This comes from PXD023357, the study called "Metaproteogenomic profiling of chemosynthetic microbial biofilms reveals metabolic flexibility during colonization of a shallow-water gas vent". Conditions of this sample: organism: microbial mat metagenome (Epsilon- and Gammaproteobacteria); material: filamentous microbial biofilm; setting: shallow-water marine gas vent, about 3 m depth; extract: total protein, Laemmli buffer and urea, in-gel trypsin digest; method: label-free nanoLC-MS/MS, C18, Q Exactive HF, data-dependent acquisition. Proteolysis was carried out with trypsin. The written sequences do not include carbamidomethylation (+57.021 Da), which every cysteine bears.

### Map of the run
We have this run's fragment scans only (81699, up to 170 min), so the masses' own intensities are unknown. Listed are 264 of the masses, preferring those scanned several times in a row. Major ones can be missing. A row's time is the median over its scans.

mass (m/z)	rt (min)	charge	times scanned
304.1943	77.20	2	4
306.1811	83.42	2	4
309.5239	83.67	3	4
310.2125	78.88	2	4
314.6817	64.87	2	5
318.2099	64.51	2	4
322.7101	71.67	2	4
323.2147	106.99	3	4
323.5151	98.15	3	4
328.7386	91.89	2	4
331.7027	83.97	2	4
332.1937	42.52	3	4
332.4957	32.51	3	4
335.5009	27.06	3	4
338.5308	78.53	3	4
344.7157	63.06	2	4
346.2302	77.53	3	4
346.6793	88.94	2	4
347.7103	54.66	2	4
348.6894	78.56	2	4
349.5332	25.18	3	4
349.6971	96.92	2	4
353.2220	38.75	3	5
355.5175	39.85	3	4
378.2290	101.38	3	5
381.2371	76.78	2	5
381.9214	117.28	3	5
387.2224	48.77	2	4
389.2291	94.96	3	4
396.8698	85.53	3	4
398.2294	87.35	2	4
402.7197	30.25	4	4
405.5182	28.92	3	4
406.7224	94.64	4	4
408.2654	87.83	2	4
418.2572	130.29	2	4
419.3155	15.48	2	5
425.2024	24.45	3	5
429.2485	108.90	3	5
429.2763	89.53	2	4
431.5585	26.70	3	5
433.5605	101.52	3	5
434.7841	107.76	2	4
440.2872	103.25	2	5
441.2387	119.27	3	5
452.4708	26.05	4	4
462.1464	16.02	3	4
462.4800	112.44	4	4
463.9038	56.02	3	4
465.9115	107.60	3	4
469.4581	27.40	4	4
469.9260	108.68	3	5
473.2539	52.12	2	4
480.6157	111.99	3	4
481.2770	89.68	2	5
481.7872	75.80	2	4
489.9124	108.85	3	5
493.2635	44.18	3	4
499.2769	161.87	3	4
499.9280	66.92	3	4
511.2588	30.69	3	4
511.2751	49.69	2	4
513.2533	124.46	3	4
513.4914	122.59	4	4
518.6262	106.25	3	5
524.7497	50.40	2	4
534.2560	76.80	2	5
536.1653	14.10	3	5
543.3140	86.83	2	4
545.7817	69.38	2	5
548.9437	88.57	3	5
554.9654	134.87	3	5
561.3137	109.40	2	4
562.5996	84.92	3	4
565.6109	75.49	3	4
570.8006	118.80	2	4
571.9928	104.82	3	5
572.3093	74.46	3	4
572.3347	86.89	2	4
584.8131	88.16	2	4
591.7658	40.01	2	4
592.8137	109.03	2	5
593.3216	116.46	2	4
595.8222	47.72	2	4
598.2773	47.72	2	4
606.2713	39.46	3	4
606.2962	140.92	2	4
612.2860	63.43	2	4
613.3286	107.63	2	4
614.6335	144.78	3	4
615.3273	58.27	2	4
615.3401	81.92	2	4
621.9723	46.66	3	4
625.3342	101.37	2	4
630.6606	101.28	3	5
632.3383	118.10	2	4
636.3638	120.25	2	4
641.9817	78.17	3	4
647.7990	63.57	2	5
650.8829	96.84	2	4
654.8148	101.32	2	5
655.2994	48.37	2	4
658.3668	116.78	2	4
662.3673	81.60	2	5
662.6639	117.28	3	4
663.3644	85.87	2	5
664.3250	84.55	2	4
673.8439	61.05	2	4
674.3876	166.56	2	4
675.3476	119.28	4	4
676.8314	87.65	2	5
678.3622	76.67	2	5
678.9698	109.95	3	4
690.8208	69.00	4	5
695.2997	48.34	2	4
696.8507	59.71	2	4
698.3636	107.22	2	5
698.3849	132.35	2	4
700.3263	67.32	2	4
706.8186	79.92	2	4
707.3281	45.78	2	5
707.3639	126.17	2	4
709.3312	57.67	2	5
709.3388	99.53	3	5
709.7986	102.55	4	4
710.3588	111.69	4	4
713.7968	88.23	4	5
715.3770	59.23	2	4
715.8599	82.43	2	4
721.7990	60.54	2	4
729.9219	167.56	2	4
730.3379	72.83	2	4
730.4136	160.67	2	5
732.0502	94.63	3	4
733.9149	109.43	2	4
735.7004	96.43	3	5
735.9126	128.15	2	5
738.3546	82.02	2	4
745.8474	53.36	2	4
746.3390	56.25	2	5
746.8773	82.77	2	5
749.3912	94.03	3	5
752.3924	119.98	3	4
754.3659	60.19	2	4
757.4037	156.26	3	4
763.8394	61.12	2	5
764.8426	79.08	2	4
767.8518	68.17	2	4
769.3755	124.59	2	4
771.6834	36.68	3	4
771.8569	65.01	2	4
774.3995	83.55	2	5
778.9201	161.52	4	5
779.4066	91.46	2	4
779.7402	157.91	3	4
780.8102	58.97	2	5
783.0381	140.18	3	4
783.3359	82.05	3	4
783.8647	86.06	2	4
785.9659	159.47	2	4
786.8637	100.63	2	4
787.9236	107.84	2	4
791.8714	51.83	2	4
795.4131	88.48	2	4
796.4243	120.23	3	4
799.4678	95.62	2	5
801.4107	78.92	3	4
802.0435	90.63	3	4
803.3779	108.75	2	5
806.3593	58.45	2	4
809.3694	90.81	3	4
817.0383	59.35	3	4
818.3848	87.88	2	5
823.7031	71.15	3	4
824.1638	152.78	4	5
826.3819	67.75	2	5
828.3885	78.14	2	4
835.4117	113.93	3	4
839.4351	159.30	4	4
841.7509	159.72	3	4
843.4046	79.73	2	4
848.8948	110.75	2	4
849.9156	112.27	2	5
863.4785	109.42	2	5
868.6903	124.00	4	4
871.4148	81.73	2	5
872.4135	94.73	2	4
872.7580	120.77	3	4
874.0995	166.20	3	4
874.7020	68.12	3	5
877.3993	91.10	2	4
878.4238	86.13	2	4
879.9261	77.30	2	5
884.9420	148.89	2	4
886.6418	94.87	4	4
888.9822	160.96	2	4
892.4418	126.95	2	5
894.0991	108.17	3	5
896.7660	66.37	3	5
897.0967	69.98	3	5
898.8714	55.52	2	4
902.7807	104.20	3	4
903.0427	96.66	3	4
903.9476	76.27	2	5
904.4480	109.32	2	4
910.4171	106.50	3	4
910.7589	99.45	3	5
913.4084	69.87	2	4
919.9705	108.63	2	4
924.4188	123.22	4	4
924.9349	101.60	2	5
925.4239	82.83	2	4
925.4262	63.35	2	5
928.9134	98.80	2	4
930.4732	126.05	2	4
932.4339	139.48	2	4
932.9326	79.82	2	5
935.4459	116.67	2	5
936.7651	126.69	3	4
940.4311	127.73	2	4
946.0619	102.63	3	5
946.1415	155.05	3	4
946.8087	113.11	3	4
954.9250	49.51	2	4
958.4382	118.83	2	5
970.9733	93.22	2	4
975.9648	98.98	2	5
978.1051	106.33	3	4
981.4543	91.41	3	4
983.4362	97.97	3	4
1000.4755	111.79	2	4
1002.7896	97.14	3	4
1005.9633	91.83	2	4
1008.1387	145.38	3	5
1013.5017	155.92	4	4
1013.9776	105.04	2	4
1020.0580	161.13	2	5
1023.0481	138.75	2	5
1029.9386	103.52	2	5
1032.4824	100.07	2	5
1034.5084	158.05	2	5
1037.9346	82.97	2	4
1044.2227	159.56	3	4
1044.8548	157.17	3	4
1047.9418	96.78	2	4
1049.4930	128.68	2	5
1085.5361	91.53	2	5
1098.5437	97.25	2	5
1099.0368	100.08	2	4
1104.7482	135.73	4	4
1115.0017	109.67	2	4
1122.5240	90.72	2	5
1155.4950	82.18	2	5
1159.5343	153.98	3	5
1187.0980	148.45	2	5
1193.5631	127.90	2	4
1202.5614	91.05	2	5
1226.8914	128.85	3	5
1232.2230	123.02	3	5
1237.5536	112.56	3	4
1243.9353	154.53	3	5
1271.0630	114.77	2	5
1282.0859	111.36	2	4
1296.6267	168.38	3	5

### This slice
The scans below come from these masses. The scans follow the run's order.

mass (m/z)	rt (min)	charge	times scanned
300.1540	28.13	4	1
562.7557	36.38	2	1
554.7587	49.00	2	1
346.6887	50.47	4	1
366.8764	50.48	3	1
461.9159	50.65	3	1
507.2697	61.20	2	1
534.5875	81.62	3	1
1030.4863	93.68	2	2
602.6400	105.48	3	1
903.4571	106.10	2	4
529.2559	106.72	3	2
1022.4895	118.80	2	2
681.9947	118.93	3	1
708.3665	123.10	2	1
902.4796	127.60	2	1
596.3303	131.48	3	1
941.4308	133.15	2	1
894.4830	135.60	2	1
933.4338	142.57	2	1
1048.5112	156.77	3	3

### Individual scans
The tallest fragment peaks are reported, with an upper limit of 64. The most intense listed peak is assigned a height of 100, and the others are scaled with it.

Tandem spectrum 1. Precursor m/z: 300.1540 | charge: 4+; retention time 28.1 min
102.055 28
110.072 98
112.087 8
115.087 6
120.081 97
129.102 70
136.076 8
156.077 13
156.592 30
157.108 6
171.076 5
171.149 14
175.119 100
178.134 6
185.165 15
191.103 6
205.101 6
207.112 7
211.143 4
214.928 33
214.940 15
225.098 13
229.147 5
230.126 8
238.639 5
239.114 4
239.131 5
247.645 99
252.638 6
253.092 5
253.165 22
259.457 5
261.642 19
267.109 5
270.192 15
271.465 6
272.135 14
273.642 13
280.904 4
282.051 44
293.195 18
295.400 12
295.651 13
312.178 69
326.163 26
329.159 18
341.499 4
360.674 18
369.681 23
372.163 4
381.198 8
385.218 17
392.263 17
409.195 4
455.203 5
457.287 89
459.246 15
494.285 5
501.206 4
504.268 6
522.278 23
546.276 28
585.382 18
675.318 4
Leading candidate: LRDHESFHR as its M+1 isotope
Assignment confidence: 0.99
Peak identities: 175.119 is y1 | 110.072 is immonium H | 120.081 is immonium F | 312.178 is y2 | 156.592 is y2 2+ | 546.276 is y4 | 102.055 is immonium E | 326.163 is b5 2+ | 522.278 is b4 | 369.681 is b6 2+ | 253.165 is b2-NH3 | 261.642 is b4 2+ | 329.159 is y5-H2O 2+ | 360.674 is b6-H2O 2+ | 385.218 is b3 | 270.192 is b2 | 459.246 is y3 | 272.135 is int. RD | 273.642 is y4 2+ | 295.651 is precursor-NH3 4+ | 225.098 is int. DH-CO | 295.400 is precursor-H2O 4+ | 112.087 is immonium R-NH3 | 230.126 is y3 2+ | 252.638 is b4-H2O 2+ | 504.268 is b4-H2O | 157.108 is y1-H2O | 271.465 is y6 3+ | 494.285 is a4 | 253.092 is int. DH | 455.203 is y7-H2O 2+ | 267.109 is int. HE | 341.499 is b8 3+ | 501.206 is int. HESF | 409.195 is int. RDH | 675.318 is y5 | 239.114 is int. HE-CO

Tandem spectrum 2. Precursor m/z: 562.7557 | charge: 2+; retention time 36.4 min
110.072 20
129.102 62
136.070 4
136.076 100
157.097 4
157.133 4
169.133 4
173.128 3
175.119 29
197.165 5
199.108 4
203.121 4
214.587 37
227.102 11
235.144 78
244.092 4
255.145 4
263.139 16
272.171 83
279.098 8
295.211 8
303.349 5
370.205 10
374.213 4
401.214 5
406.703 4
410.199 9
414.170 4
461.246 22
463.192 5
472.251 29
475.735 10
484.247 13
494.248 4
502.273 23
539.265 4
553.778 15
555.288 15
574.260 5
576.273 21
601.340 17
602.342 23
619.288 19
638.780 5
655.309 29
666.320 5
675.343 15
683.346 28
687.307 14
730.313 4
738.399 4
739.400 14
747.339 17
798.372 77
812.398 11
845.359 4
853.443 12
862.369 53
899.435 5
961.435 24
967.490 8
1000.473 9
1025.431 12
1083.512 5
Leading candidate: VYDQM(ox)AEPR
Assignment confidence: 0.99
Peak identities: 136.076 is immonium Y | 272.171 is y2 | 235.144 is a2 | 798.372 is y7-CH4SO | 862.369 is y7 | 175.119 is y1 | 472.251 is y4 | 683.346 is y6-CH4SO | 961.435 is y8-CH4SO | 619.288 is y5 | 747.339 is y6 | 263.139 is b2 | 555.288 is y5-CH4SO | 1025.431 is y8 | 227.102 is int. EP | 279.098 is int. YD | 401.214 is y3 | 199.108 is int. EP-CO | 255.145 is y2-NH3 | 730.313 is y6-NH3 | 244.092 is int. DQ

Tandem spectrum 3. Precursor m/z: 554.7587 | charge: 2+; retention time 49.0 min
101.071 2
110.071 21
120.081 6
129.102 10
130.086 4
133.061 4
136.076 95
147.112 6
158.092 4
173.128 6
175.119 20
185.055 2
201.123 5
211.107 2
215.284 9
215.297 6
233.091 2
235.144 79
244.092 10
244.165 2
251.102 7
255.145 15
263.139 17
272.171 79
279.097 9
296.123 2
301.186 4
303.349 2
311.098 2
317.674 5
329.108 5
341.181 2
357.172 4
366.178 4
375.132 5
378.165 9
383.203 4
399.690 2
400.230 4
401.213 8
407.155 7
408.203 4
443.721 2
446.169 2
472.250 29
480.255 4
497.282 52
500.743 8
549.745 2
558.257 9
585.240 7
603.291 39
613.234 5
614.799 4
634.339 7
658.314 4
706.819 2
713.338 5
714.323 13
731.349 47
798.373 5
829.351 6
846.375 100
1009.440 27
Against scan 2, this peptide measures about 15.99 Da lighter. Shared peaks include scan 2's b2, y1, y2, y3 and y4. Moved by the same mass: scan 2's y5 to 603.291, y6 to 731.349, y7 to 846.375, y8 to 1009.440.
Leading candidate: VYDQMAEPR
Assignment confidence: 0.99
Peak identities: 846.375 is y7 | 136.076 is immonium Y | 235.144 is a2 | 272.171 is y2 | 731.349 is y6 | 603.291 is y5 | 472.250 is y4 | 1009.440 is y8 | 175.119 is y1 | 263.139 is b2 | 255.145 is y2-NH3 | 714.323 is y6-NH3 | 244.092 is int. DQ | 279.097 is int. YD | 378.165 is b3 | 401.213 is y3 | 407.155 is int. YDQ | 251.102 is int. YD-CO | 829.351 is y7-NH3 | 713.338 is y6-H2O | 375.132 is int. DQM | 366.178 is y6 2+ | 357.172 is y6-H2O 2+ | 158.092 is y1-NH3 | 383.203 is y3-H2O | 446.169 is int. DQMA | 101.071 is immonium Q

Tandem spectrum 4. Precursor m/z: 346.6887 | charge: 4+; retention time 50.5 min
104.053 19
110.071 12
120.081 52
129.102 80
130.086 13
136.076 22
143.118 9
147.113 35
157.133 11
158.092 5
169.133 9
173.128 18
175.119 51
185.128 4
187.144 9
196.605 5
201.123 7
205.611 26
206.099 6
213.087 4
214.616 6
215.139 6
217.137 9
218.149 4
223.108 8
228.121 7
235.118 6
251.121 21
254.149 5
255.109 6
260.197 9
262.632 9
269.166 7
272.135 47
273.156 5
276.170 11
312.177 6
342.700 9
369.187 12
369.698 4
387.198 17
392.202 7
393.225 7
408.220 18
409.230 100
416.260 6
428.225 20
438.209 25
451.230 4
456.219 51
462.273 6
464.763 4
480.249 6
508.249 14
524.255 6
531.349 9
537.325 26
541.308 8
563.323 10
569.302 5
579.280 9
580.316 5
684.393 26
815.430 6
Leading candidate: RDPSIMFKPHR
Assignment confidence: 0.99
Peak identities: 409.230 is y3 | 120.081 is immonium F | 175.119 is y1 | 456.219 is b4 | 272.135 is b2 | 684.393 is y5 | 537.325 is y4 | 438.209 is b4-H2O | 428.225 is a4 | 104.053 is immonium M | 173.128 is int. SI-CO | 408.220 is y6 2+ | 369.187 is b3 | 110.071 is immonium H | 276.170 is int. FK | 342.700 is y5 2+ | 541.308 is a5 | 201.123 is int. SI | 392.202 is y3-NH3 | 269.166 is y4 2+ | 312.177 is y2 | 235.118 is int. PH | 815.430 is y6 | 255.109 is b2-NH3 | 196.605 is y3-NH3 2+ | 569.302 is b5 | 158.092 is y1-NH3 | 464.763 is y7 2+ | 213.087 is int. DP

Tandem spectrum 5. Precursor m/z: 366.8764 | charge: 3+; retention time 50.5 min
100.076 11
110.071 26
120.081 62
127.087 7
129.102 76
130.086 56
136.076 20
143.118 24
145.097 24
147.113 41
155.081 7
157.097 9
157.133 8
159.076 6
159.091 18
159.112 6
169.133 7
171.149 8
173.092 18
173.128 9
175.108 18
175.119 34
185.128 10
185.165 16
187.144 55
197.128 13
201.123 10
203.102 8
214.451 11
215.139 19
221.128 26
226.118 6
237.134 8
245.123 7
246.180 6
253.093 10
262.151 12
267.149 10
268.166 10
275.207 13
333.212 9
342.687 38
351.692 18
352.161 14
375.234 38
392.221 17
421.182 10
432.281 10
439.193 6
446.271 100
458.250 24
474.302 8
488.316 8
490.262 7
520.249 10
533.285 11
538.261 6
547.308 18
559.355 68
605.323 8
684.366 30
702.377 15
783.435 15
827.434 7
Leading candidate: TTIVHDVSVK
Assignment confidence: 0.99
Peak identities: 129.102 is y1-H2O | 130.086 is y1-NH3 | 147.113 is y1 | 342.687 is y6 2+ | 684.366 is y6 | 110.071 is immonium H | 547.308 is y5 | 175.108 is a2 | 392.221 is y7 2+ | 783.435 is y7 | 352.161 is int. VHD | 432.281 is y4 | 333.212 is y3 | 203.102 is b2 | 246.180 is y2 | 439.193 is int. HDVS

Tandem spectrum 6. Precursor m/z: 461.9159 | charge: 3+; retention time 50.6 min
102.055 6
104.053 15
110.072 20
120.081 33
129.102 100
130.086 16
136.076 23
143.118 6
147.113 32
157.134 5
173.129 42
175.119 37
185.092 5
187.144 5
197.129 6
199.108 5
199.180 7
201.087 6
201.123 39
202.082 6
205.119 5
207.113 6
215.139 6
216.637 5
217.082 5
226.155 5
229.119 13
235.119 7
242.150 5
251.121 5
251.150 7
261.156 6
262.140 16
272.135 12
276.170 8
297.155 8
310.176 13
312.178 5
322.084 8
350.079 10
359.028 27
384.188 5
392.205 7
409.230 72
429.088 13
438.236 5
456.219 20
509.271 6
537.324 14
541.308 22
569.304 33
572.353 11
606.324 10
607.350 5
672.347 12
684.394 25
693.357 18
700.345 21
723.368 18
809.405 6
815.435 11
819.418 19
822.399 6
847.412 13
Same neutral mass as scan 4, in a different charge state and at about the same time. Recurring here: that scan's b4, b5, y1, y2, y3, y4, y5 and y6.
Leading candidate: RDPSIMFKPHR
Assignment confidence: 0.99
Peak identities: 409.230 is y3 | 175.119 is y1 | 120.081 is immonium F | 569.304 is b5 | 684.394 is y5 | 541.308 is a5 | 700.345 is b6 | 456.219 is b4 | 110.072 is immonium H | 819.418 is a7 | 104.053 is immonium M | 537.324 is y4 | 847.412 is b7 | 272.135 is b2 | 672.347 is a6 | 815.435 is y6 | 392.205 is y3-NH3 | 312.178 is y2 | 205.119 is y3 2+

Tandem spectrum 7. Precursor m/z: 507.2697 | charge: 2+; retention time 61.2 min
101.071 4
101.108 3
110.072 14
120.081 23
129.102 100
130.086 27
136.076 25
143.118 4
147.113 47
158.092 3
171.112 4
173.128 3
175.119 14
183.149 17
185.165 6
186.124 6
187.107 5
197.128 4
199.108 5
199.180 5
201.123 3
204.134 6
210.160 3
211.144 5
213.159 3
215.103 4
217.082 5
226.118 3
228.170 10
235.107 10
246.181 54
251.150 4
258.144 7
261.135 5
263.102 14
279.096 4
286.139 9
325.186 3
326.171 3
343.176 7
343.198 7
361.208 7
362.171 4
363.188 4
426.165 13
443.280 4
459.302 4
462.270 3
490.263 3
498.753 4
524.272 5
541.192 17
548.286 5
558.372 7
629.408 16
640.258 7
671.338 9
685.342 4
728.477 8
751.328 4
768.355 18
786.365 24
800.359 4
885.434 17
Leading candidate: KVDFYDVK
Assignment confidence: 0.99
Peak identities: 129.102 is y1-H2O | 246.181 is y2 | 147.113 is y1 | 130.086 is y1-NH3 | 136.076 is immonium Y | 786.365 is y6 | 120.081 is immonium F | 768.355 is b6 | 541.192 is int. DFYD | 885.434 is y7 | 263.102 is int. DF | 426.165 is int. DFY | 235.107 is int. DF-CO | 228.170 is b2 | 671.338 is y5 | 343.198 is b3 | 361.208 is y3 | 187.107 is int. VD-CO | 524.272 is y4 | 211.144 is b2-NH3 | 279.096 is int. YD | 751.328 is b6-NH3 | 362.171 is int. VDF | 215.103 is int. VD | 498.753 is precursor-NH3 2+ | 101.108 is a1 | 210.160 is b2-H2O | 325.186 is b3-H2O | 490.263 is b4 | 462.270 is a4 | 326.171 is b3-NH3

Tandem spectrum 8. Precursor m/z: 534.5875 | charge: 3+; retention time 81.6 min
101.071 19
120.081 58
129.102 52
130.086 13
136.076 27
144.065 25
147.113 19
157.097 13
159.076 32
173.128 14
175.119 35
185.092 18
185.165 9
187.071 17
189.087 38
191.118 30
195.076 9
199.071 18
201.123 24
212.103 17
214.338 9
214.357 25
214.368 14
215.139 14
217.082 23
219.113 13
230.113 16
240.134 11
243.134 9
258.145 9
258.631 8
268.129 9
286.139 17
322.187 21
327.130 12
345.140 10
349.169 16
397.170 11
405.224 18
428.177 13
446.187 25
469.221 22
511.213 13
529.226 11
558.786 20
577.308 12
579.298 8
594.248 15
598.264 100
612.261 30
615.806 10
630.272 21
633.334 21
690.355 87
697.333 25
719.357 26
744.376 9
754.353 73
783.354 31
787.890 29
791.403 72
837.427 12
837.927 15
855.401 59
Leading candidate: DNQSTTVTGVEM(ox)FR as its M+1 isotope
Assignment confidence: 0.85
Peak identities: 598.264 is y4 | 690.355 is y6-CH4SO | 754.353 is y6 | 791.403 is y7-CH4SO | 855.401 is y7 | 120.081 is immonium F | 175.119 is y1 | 697.333 is y5 | 469.221 is y3 | 322.187 is y2 | 633.334 is y5-CH4SO | 101.071 is immonium Q | 405.224 is y3-CH4SO | 286.139 is int. GVE | 349.169 is y5 2+ | 240.134 is int. VTG-H2O | 258.145 is int. VTG | 268.129 is int. GVE-H2O

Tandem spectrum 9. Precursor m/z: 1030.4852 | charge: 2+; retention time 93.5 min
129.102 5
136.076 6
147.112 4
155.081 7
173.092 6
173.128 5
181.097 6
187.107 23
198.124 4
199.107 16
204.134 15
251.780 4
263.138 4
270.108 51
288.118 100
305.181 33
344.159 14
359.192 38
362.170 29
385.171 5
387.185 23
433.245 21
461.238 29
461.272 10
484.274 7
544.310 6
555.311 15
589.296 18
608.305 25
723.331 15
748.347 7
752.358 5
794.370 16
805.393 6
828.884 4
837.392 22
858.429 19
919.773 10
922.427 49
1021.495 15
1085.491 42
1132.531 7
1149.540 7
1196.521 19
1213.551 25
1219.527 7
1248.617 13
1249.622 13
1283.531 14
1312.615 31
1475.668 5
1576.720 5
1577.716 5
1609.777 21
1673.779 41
Leading candidate: ATDVPTYVQYGAADM(ox)GVTGK
Assignment confidence: 0.99
Peak identities: 288.118 is b3 | 270.108 is b3-H2O | 922.427 is y10 | 1085.491 is y11 | 1673.779 is y16 | 359.192 is a4 | 305.181 is y3 | 1312.615 is y13 | 362.170 is int. PTY | 461.238 is int. VPTY | 608.305 is y6 | 1213.551 is y12 | 387.185 is b4 | 187.107 is y2-NH3 | 837.392 is y16 2+ | 1609.777 is y16-CH4SO | 1196.521 is y12-NH3 | 858.429 is y10-CH4SO | 589.296 is int. PTYVQ | 794.370 is y8 | 199.107 is int. PT | 1021.495 is y11-CH4SO | 204.134 is y2 | 723.331 is y7 | 344.159 is int. PTY-H2O | 1249.622 is y13-CH4SO iso1 | 1248.617 is y13-CH4SO | 461.272 is y5 | 748.347 is b7 | 155.081 is b2-H2O | 805.393 is y16-CH4SO 2+ | 173.092 is b2 | 544.310 is y6-CH4SO | 181.097 is int. PT-H2O | 136.076 is immonium Y | 129.102 is y1-H2O | 1577.716 is y15 iso1 | 1475.668 is y14 | 1576.720 is y15 | 752.358 is int. PTYVQY | 263.138 is int. YV | 828.884 is y16-NH3 2+ | 147.112 is y1

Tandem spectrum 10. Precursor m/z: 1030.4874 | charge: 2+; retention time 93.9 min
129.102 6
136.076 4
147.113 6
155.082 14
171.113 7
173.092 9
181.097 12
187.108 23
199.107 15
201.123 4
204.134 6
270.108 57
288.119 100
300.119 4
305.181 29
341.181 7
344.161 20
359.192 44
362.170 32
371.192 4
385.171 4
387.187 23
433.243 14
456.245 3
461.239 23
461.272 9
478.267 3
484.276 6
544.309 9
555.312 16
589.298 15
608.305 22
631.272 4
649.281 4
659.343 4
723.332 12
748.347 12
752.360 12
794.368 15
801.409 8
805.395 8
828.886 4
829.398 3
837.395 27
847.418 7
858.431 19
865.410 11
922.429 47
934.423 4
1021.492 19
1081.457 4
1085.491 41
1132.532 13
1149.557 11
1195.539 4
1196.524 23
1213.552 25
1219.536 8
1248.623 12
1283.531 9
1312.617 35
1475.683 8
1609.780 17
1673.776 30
Same precursor as scan 9 and at about the same time. Recurring here: scan 9's y8, y10, y11, y12, y13, y14, y16 and y16 2+.
Leading candidate: ATDVPTYVQYGAADM(ox)GVTGK
Assignment confidence: 0.99
Peak identities: 288.119 is b3 | 270.108 is b3-H2O | 922.429 is y10 | 359.192 is a4 | 1085.491 is y11 | 1312.617 is y13 | 362.170 is int. PTY | 1673.776 is y16 | 305.181 is y3 | 837.395 is y16 2+ | 1213.552 is y12 | 187.108 is y2-NH3 | 1196.524 is y12-NH3 | 461.239 is int. VPTY | 387.187 is b4 | 608.305 is y6 | 344.161 is int. PTY-H2O | 1021.492 is y11-CH4SO | 858.431 is y10-CH4SO | 1609.780 is y16-CH4SO | 199.107 is int. PT | 589.298 is int. PTYVQ | 794.368 is y8 | 155.082 is b2-H2O | 723.332 is y7 | 748.347 is b7 | 181.097 is int. PT-H2O | 752.360 is int. PTYVQY | 1248.623 is y13-CH4SO | 865.410 is y9 | 1149.557 is y12-CH4SO | 461.272 is y5 | 173.092 is b2 | 544.309 is y6-CH4SO | 805.395 is y16-CH4SO 2+ | 1475.683 is y14 | 801.409 is y9-CH4SO | 847.418 is b8 | 171.113 is int. PT-CO | 147.113 is y1 | 129.102 is y1-H2O | 204.134 is y2 | 136.076 is immonium Y | 201.123 is int. VT | 828.886 is y16-NH3 2+

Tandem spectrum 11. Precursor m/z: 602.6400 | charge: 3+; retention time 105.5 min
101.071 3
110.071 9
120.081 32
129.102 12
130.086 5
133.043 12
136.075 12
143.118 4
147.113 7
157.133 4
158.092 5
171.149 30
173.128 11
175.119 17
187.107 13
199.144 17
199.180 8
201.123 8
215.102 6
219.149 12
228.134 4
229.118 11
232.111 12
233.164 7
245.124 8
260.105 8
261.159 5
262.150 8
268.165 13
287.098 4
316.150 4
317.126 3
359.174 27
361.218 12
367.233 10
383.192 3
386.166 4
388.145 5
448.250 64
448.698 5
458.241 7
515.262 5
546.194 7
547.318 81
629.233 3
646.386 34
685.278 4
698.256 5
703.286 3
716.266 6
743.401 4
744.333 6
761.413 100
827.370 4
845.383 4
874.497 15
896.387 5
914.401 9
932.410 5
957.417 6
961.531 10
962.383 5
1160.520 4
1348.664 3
Leading candidate: VVCVGGGDTSIDVVSVSR
Assignment confidence: 0.99
Peak identities: 761.413 is y7 | 547.318 is y5 | 448.250 is y4 | 646.386 is y6 | 171.149 is a2 | 359.174 is b3 | 175.119 is y1 | 199.144 is b2 | 874.497 is y8 | 187.107 is int. VS | 361.218 is y3 | 133.043 is immonium C(cam) | 232.111 is int. VC-CO | 229.118 is int. ID | 173.128 is int. SI-CO | 961.531 is y9 | 914.401 is b10-H2O | 245.124 is y2-NH3 | 262.150 is y2 | 260.105 is int. VC | 201.123 is int. SI | 458.241 is b4 | 744.333 is b8 | 215.102 is int. DV | 932.410 is b10 | 515.262 is b5 | 158.092 is y1-NH3 | 316.150 is int. SID | 287.098 is int. GGGD | 1160.520 is b12 | 743.401 is y7-H2O | 845.383 is b9 | 827.370 is b9-H2O | 1348.664 is y14 | 317.126 is int. CVG

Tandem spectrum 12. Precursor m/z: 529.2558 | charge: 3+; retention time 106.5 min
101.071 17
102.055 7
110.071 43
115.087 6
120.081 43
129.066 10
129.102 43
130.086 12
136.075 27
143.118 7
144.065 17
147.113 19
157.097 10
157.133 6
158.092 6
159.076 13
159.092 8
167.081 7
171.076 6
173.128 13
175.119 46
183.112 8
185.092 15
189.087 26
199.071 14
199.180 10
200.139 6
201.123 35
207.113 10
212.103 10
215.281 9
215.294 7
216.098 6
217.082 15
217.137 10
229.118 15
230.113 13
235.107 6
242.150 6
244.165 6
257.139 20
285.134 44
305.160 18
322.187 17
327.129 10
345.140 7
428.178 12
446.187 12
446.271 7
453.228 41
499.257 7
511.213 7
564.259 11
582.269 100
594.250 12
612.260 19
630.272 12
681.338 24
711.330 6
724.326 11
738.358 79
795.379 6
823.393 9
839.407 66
Leading candidate: DNQSTTVTGVEMFR as its M+1 isotope
Assignment confidence: 0.85
Peak identities: 582.269 is y4 | 738.358 is y6 | 839.407 is y7 | 175.119 is y1 | 120.081 is immonium F | 453.228 is y3 | 681.338 is y5 | 305.160 is y2-NH3 | 101.071 is immonium Q | 322.187 is y2 | 564.259 is y4-H2O | 102.055 is immonium E | 158.092 is y1-NH3

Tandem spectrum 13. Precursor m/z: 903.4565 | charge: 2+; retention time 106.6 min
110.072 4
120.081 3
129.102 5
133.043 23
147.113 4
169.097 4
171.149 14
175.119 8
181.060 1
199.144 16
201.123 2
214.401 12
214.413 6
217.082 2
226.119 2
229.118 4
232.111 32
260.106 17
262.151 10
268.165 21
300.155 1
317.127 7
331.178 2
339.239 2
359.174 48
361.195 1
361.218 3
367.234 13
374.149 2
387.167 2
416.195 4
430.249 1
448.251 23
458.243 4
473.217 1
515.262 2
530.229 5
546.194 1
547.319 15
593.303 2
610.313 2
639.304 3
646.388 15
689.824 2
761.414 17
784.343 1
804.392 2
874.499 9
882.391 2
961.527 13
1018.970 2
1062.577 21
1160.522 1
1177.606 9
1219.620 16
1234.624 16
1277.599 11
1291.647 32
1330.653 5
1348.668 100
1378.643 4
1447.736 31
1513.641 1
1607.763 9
Same neutral mass as scan 11, in a different charge state. The peaks in common include scan 11's y3, y4, y5, y6, y7, y8, y9 and y14.
Leading candidate: VVCVGGGDTSIDVVSVSR
Assignment confidence: 0.99
Peak identities: 1348.668 is y14 | 359.174 is b3 | 232.111 is int. VC-CO | 1291.647 is y13 | 1447.736 is y15 | 448.251 is y4 | 133.043 is immonium C(cam) | 1062.577 is y10 | 761.414 is y7 | 260.106 is int. VC | 1234.624 is y12 | 199.144 is b2 | 547.319 is y5 | 646.388 is y6 | 171.149 is a2 | 961.527 is y9 | 262.151 is y2 | 1177.606 is y11 | 874.499 is y8 | 1607.763 is y16 | 175.119 is y1 | 317.127 is int. CVG | 1330.653 is y14-H2O | 229.118 is int. ID | 416.195 is int. VCVG | 458.243 is b4 | 361.218 is y3 | 804.392 is y16 2+ | 374.149 is int. CVGG | 331.178 is a3 | 217.082 is int. DT | 515.262 is b5 | 201.123 is int. SI | 430.249 is a4 | 1160.522 is b12

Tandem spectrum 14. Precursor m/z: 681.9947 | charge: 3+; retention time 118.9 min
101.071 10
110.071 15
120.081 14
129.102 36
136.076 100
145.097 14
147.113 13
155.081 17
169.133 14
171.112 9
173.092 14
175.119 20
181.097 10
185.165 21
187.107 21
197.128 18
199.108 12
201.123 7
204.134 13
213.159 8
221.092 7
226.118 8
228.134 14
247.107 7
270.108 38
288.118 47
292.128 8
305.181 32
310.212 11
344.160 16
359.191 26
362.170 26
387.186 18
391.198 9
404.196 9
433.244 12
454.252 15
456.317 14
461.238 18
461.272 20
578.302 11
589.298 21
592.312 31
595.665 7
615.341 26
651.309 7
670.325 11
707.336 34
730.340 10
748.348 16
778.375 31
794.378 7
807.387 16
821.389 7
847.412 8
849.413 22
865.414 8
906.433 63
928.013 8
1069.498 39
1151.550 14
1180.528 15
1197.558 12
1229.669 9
Compared with scan 9, this peptide measures about 15.99 Da lighter. The peaks in common include scan 9's b2, b3, b4, b7, y1, y2, y3 and y5. Moved by the same mass: that scan's y6 to 592.312, y7 to 707.336, y8 to 778.375, y10 to 906.433, y11 to 1069.498.
Leading candidate: ATDVPTYVQYGAADMGVTGK
Assignment confidence: 0.99
Peak identities: 136.076 is immonium Y | 906.433 is y10 | 288.118 is b3 | 1069.498 is y11 | 270.108 is b3-H2O | 129.102 is y1-H2O | 707.336 is y7 | 305.181 is y3 | 778.375 is y8 | 592.312 is y6 | 359.191 is a4 | 362.170 is int. PTY | 849.413 is y9 | 187.107 is y2-NH3 | 589.298 is int. PTYVQ | 461.272 is y5 | 461.238 is int. VPTY | 387.186 is b4 | 197.128 is int. VP | 155.081 is b2-H2O | 748.348 is b7 | 344.160 is int. PTY-H2O | 1180.528 is y12-NH3 | 228.134 is int. VQ | 169.133 is int. VP-CO | 145.097 is a2 | 173.092 is b2 | 147.113 is y1 | 204.134 is y2 | 1197.558 is y12 | 199.108 is int. PT | 101.071 is immonium Q | 181.097 is int. PT-H2O | 730.340 is y14 2+ | 171.112 is int. PT-CO | 391.198 is int. YVQ | 847.412 is b8 | 292.128 is int. QY | 221.092 is int. YG | 201.123 is int. VT

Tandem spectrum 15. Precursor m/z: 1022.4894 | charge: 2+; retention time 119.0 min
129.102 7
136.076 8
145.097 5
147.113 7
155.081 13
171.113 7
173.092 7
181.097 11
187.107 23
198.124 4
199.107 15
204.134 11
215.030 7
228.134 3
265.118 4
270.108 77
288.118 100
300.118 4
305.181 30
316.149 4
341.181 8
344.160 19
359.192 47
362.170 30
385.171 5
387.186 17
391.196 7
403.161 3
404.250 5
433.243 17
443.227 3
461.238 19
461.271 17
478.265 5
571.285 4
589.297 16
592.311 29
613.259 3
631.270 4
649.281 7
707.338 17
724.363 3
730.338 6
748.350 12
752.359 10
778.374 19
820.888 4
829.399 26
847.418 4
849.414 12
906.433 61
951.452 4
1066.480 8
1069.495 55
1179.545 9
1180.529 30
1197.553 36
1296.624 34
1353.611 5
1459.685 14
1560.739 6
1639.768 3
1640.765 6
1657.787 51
The same neutral mass as scan 14, in a different charge state and at about the same time. Recurring here: scan 14's y5, y6, y7, y8, y9, y10, y11 and y12.
Leading candidate: ATDVPTYVQYGAADMGVTGK
Assignment confidence: 0.99
Peak identities: 288.118 is b3 | 270.108 is b3-H2O | 906.433 is y10 | 1069.495 is y11 | 1657.787 is y16 | 359.192 is a4 | 1197.553 is y12 | 1296.624 is y13 | 305.181 is y3 | 362.170 is int. PTY | 1180.529 is y12-NH3 | 592.311 is y6 | 829.399 is y16 2+ | 187.107 is y2-NH3 | 344.160 is int. PTY-H2O | 461.238 is int. VPTY | 778.374 is y8 | 387.186 is b4 | 461.271 is y5 | 707.338 is y7 | 589.297 is int. PTYVQ | 199.107 is int. PT | 1459.685 is y14 | 155.081 is b2-H2O | 849.414 is y9 | 748.350 is b7 | 204.134 is y2 | 181.097 is int. PT-H2O | 752.359 is int. PTYVQY | 1179.545 is y12-H2O | 136.076 is immonium Y | 173.092 is b2 | 171.113 is int. PT-CO | 391.196 is int. YVQ | 147.113 is y1 | 129.102 is y1-H2O | 1560.739 is y15 | 1640.765 is y16-NH3 | 145.097 is a2 | 404.250 is y4 | 316.149 is int. TDV | 265.118 is int. TY | 820.888 is y16-NH3 2+ | 847.418 is b8 | 1639.768 is y16-H2O | 403.161 is int. DMGV | 228.134 is int. VQ

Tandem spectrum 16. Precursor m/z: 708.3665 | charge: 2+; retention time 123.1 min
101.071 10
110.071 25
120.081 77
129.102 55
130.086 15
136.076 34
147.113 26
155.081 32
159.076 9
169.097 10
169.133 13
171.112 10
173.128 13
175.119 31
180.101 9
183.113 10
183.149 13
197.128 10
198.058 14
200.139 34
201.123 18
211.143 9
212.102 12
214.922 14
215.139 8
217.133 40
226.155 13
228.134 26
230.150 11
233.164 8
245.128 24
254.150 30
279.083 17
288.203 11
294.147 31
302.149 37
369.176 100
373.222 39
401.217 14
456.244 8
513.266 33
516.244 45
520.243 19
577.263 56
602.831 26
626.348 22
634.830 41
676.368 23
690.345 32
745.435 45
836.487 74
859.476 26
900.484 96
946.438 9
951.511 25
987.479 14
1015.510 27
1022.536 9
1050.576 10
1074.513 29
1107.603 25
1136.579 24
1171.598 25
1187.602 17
Leading candidate: FPGVDPLLGPEM(ox)K
Assignment confidence: 0.50
Also possible: FPGVDPILGPEM(ox)K (0.50)
The I/L forms fit the peaks equally well.
Peak identities (top candidate): 369.176 is int. PGVD | 900.484 is y8 | 120.081 is immonium F | 836.487 is y8-CH4SO | 577.263 is y5 | 129.102 is y1-H2O | 516.244 is b5 | 634.830 is y12 2+ | 217.133 is a2 | 373.222 is a4 | 302.149 is b3 | 513.266 is y5-CH4SO | 690.345 is y6 | 294.147 is y2 | 254.150 is int. PGV | 1015.510 is y9 | 602.831 is y12-CH4SO 2+ | 147.113 is y1 | 951.511 is y9-CH4SO | 1107.603 is y11-CH4SO | 1171.598 is y11 | 245.128 is b2 | 676.368 is precursor-CH4SO 2+ | 626.348 is y6-CH4SO | 520.243 is y4 | 130.086 is y1-NH3 | 401.217 is b4 | 230.150 is y2-CH4SO | 1050.576 is y10-CH4SO | 456.244 is y4-CH4SO

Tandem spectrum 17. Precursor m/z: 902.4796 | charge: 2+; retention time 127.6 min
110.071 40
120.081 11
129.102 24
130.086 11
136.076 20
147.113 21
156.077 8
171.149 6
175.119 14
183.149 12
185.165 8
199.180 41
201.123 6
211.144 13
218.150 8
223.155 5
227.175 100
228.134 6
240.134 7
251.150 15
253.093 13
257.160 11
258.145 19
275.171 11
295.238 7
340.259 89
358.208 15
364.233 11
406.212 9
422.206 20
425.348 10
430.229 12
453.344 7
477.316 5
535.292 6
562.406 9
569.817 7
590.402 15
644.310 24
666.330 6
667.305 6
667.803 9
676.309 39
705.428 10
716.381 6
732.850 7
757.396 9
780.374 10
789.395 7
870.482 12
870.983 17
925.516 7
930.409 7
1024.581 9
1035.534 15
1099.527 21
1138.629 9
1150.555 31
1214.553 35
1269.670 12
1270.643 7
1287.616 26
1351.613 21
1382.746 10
Leading candidate: IILIHN(deam)GYVNMIM(ox)QK
Assignment confidence: 0.99
Peak identities: 227.175 is b2 | 340.259 is b3 | 199.180 is a2 | 110.071 is immonium H | 676.309 is y11 2+ | 1214.553 is y10 | 1150.555 is y10-CH4SO | 1287.616 is y11-CH4SO | 644.310 is y11-CH4SO 2+ | 129.102 is y1-H2O | 1351.613 is y11 | 1099.527 is y9 | 147.113 is y1 | 422.206 is y3 | 136.076 is immonium Y | 258.145 is y2-NH3 | 870.983 is precursor-CH4SO 2+ iso1 | 1035.534 is y9-CH4SO | 590.402 is b5 | 251.150 is int. IH | 358.208 is y3-CH4SO | 253.093 is int. HN(deam) | 870.482 is precursor-CH4SO 2+ | 1269.670 is b11 | 130.086 is y1-NH3 | 275.171 is y2 | 364.233 is int. LIH | 257.160 is y2-H2O | 780.374 is y6 | 705.428 is b6 | 1382.746 is b12 | 425.348 is a4 | 1138.629 is b10 | 757.396 is y13-CH4SO 2+ | 562.406 is a5 | 1024.581 is b9 | 732.850 is y12 2+ | 569.817 is b10 2+ | 925.516 is b8 | 789.395 is y13 2+ | 453.344 is b4 | 666.330 is y5 | 535.292 is y4 | 477.316 is int. ILIH | 223.155 is int. IH-CO

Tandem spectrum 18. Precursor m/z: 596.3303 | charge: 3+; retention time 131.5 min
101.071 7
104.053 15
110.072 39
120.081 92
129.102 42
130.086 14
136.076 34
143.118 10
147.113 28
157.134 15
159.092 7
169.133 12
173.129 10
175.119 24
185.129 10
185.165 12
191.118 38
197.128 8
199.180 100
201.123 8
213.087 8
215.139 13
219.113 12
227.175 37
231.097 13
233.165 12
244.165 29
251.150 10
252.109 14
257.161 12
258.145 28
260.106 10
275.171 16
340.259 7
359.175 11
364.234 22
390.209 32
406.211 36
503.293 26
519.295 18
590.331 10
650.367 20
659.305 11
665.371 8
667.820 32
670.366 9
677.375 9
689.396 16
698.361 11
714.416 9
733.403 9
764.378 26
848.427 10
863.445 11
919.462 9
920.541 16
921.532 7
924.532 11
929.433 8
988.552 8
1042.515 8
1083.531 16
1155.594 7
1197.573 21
Relative to scan 17, this peptide measures about 16.98 Da lighter. Shared peaks include scan 17's b2, b3, y1 and y2. Moved by the same mass, divided by the ion's charge: that scan's y10 to 1197.573, y11 2+ to 667.820.
Leading candidate: IILIHNGYVNMIMQK
Assignment confidence: 0.99
Peak identities: 199.180 is a2 | 129.102 is y1-H2O | 110.072 is immonium H | 227.175 is b2 | 406.211 is y3 | 136.076 is immonium Y | 667.820 is y11 2+ | 147.113 is y1 | 258.145 is y2-NH3 | 503.293 is b9-H2O 2+ | 764.378 is y6 | 364.234 is int. LIH | 1197.573 is y10 | 519.295 is y4 | 1083.531 is y9 | 275.171 is y2 | 104.053 is immonium M | 130.086 is y1-NH3 | 252.109 is int. HN | 257.161 is y2-H2O | 359.175 is int. NMI | 863.445 is y7 | 924.532 is b8 | 659.305 is y11-NH3 2+ | 251.150 is int. IH | 260.106 is int. MQ | 101.071 is immonium Q | 340.259 is b3

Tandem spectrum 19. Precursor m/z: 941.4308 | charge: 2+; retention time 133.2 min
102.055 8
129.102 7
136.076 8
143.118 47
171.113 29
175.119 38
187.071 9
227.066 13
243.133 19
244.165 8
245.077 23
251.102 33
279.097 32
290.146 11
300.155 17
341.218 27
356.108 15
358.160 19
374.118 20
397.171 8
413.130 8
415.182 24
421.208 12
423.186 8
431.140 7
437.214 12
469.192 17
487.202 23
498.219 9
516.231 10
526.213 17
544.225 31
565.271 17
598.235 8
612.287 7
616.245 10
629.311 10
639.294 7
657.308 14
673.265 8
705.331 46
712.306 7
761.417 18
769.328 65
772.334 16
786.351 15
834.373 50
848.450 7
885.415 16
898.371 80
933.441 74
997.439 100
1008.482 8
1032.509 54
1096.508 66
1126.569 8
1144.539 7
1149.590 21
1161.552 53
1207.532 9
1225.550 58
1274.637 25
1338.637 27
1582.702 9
Leading candidate: GIEDELEVVEGM(ox)QFDR
Assignment confidence: 0.99
Peak identities: 997.439 is y8 | 898.371 is y7 | 933.441 is y8-CH4SO | 1096.508 is y9 | 769.328 is y6 | 1225.550 is y10 | 1032.509 is y9-CH4SO | 1161.552 is y10-CH4SO | 834.373 is y7-CH4SO | 143.118 is a2 | 705.331 is y6-CH4SO | 175.119 is y1 | 544.225 is b5 | 171.113 is b2 | 1338.637 is y11 | 1274.637 is y11-CH4SO | 415.182 is b4 | 245.077 is int. ED | 487.202 is int. IEDE | 374.118 is int. EDE | 358.160 is int. IED | 243.133 is int. IE | 300.155 is b3 | 526.213 is b5-H2O | 565.271 is y4 | 885.415 is b8 | 786.351 is b7 | 356.108 is int. EDE-H2O | 657.308 is b6 | 227.066 is int. ED-H2O | 437.214 is y3 | 290.146 is y2 | 629.311 is a6 | 516.231 is a5 | 187.071 is int. EG | 1582.702 is y13 | 1207.532 is y10-H2O | 397.171 is b4-H2O | 102.055 is immonium E | 712.306 is y5 | 639.294 is b6-H2O

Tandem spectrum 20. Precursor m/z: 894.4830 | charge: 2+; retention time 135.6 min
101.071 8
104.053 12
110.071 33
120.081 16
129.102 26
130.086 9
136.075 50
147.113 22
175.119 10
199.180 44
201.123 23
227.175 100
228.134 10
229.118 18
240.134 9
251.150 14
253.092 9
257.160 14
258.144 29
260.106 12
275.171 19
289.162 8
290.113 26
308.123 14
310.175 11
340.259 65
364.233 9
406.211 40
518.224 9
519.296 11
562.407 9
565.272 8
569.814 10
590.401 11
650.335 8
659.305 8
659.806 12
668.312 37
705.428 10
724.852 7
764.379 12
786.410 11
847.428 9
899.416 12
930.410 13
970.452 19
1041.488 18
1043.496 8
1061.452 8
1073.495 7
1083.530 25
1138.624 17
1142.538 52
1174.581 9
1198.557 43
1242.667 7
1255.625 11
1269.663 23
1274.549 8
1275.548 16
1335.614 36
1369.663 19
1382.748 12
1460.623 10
Compared with scan 18, this peptide measures about 0.98 Da heavier. Shared peaks include scan 18's b2, b3, y1, y2, y3, y4, y6 and y9. Moved by the same mass, divided by the ion's charge: scan 18's y10 to 1198.557, y11 2+ to 668.312.
Leading candidate: IILIHN(deam)GYVNMIMQK
Assignment confidence: 0.99
Peak identities: 227.175 is b2 | 340.259 is b3 | 136.075 is immonium Y | 199.180 is a2 | 1198.557 is y10 | 406.211 is y3 | 668.312 is y11 2+ | 1335.614 is y11 | 110.071 is immonium H | 258.144 is y2-NH3 | 129.102 is y1-H2O | 1083.530 is y9 | 1269.663 is b11 | 147.113 is y1 | 275.171 is y2 | 1138.624 is b10 | 257.160 is y2-H2O | 251.150 is int. IH | 764.379 is y6 | 104.053 is immonium M | 260.106 is int. MQ | 1382.748 is b12 | 590.401 is b5 | 519.296 is y4 | 569.814 is b10 2+ | 705.428 is b6 | 130.086 is y1-NH3 | 364.233 is int. LIH | 253.092 is int. HN(deam) | 562.407 is a5 | 101.071 is immonium Q | 650.335 is y5 | 724.852 is y12 2+

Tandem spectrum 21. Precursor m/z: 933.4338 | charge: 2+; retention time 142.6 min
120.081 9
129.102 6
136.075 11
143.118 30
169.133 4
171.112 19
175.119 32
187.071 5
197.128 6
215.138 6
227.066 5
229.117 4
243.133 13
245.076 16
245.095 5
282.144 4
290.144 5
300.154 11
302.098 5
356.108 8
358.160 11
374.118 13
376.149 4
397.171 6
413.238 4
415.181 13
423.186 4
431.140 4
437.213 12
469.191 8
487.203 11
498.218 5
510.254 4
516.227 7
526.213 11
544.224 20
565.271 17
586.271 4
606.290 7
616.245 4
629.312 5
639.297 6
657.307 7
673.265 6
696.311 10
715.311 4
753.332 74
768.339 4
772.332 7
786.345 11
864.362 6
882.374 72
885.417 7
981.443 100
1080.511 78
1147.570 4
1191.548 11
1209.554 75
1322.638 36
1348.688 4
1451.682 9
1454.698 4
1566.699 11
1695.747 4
Compared with scan 19, this peptide measures about 15.99 Da lighter. Recurring here: scan 19's b5, b6, b7, b8, y1, y2, y3 and y4. Shifted by that mass: that scan's y5 to 696.311, y6 to 753.332, y7 to 882.374, y8 to 981.443, y9 to 1080.511.
Leading candidate: GIEDELEVVEGMQFDR
Assignment confidence: 0.99
Peak identities: 981.443 is y8 | 1080.511 is y9 | 1209.554 is y10 | 753.332 is y6 | 882.374 is y7 | 1322.638 is y11 | 175.119 is y1 | 143.118 is a2 | 544.224 is b5 | 171.112 is b2 | 565.271 is y4 | 245.076 is int. ED | 374.118 is int. EDE | 415.181 is b4 | 243.133 is int. IE | 437.213 is y3 | 300.154 is b3 | 1191.548 is y10-H2O | 487.203 is int. IEDE | 526.213 is b5-H2O | 358.160 is int. IED | 786.345 is b7 | 1566.699 is y13 | 696.311 is y5 | 1451.682 is y12 | 120.081 is immonium F | 356.108 is int. EDE-H2O | 885.417 is b8 | 657.307 is b6 | 516.227 is a5 | 864.362 is y7-H2O | 397.171 is b4-H2O | 215.138 is int. IE-CO | 639.297 is b6-H2O | 187.071 is int. EG | 227.066 is int. ED-H2O | 629.312 is a6 | 290.144 is y2 | 229.117 is int. EV | 1695.747 is y14 | 768.339 is b7-H2O | 282.144 is b3-H2O

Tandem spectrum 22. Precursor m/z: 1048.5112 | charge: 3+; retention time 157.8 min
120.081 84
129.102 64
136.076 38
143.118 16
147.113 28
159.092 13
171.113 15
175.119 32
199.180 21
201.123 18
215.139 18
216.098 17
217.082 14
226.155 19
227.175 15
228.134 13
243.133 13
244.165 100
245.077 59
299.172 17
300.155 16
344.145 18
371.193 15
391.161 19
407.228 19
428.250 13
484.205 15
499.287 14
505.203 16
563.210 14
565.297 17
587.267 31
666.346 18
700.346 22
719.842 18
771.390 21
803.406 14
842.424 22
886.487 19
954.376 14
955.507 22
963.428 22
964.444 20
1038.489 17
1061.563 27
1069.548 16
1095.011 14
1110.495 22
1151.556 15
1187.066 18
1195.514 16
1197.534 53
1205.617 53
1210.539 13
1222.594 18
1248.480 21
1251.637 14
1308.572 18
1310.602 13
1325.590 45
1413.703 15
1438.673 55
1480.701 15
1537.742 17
Leading candidate: DEVKDLAALNFGADFVLQSFCHTSAYPK
Assignment confidence: 0.99
Peak identities: 244.165 is y2 | 120.081 is immonium F | 129.102 is y1-H2O | 245.077 is b2 | 1438.673 is y12 | 1197.534 is y10 | 1325.590 is y11 | 136.076 is immonium Y | 587.267 is b5 | 147.113 is y1 | 1110.495 is y9 | 955.507 is b9 | 700.346 is b6 | 842.424 is b8 | 963.428 is y8 | 771.390 is b7 | 964.444 is y17 2+ | 407.228 is y3 | 226.155 is y2-H2O | 391.161 is int. FGAD | 1308.572 is y11-NH3 | 1222.594 is y22 2+ | 344.145 is b3 | 666.346 is y6 | 719.842 is y12 2+ | 1187.066 is y21 2+ | 1537.742 is y13 | 216.098 is int. QS | 565.297 is y5 | 299.172 is int. ALN | 1069.548 is b10 | 300.155 is int. DLA | 371.193 is int. DLAA | 1151.556 is y20 2+ | 1095.011 is y19 2+ | 803.406 is y7 | 217.082 is a2 | 428.250 is int. KDLA | 228.134 is int. LN

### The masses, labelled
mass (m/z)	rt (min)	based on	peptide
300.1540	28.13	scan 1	LRDHESFHR as its M+1 isotope
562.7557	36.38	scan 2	VYDQM(ox)AEPR
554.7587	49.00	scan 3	VYDQMAEPR
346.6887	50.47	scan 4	RDPSIMFKPHR
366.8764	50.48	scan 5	TTIVHDVSVK
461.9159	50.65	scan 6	RDPSIMFKPHR
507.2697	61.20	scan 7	KVDFYDVK
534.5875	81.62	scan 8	DNQSTTVTGVEM(ox)FR as its M+1 isotope
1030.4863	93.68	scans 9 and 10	ATDVPTYVQYGAADM(ox)GVTGK
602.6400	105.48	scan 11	VVCVGGGDTSIDVVSVSR
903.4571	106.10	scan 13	VVCVGGGDTSIDVVSVSR
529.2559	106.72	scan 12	DNQSTTVTGVEMFR as its M+1 isotope
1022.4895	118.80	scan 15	ATDVPTYVQYGAADMGVTGK
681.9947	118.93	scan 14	ATDVPTYVQYGAADMGVTGK
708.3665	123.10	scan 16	FPGVDPLLGPEM(ox)K (I or L uncertain)
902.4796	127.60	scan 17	IILIHN(deam)GYVNMIM(ox)QK
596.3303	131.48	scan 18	IILIHNGYVNMIMQK
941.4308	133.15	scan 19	GIEDELEVVEGM(ox)QFDR
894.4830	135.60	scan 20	IILIHN(deam)GYVNMIMQK
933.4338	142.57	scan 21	GIEDELEVVEGMQFDR
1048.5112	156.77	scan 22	DEVKDLAALNFGADFVLQSFCHTSAYPK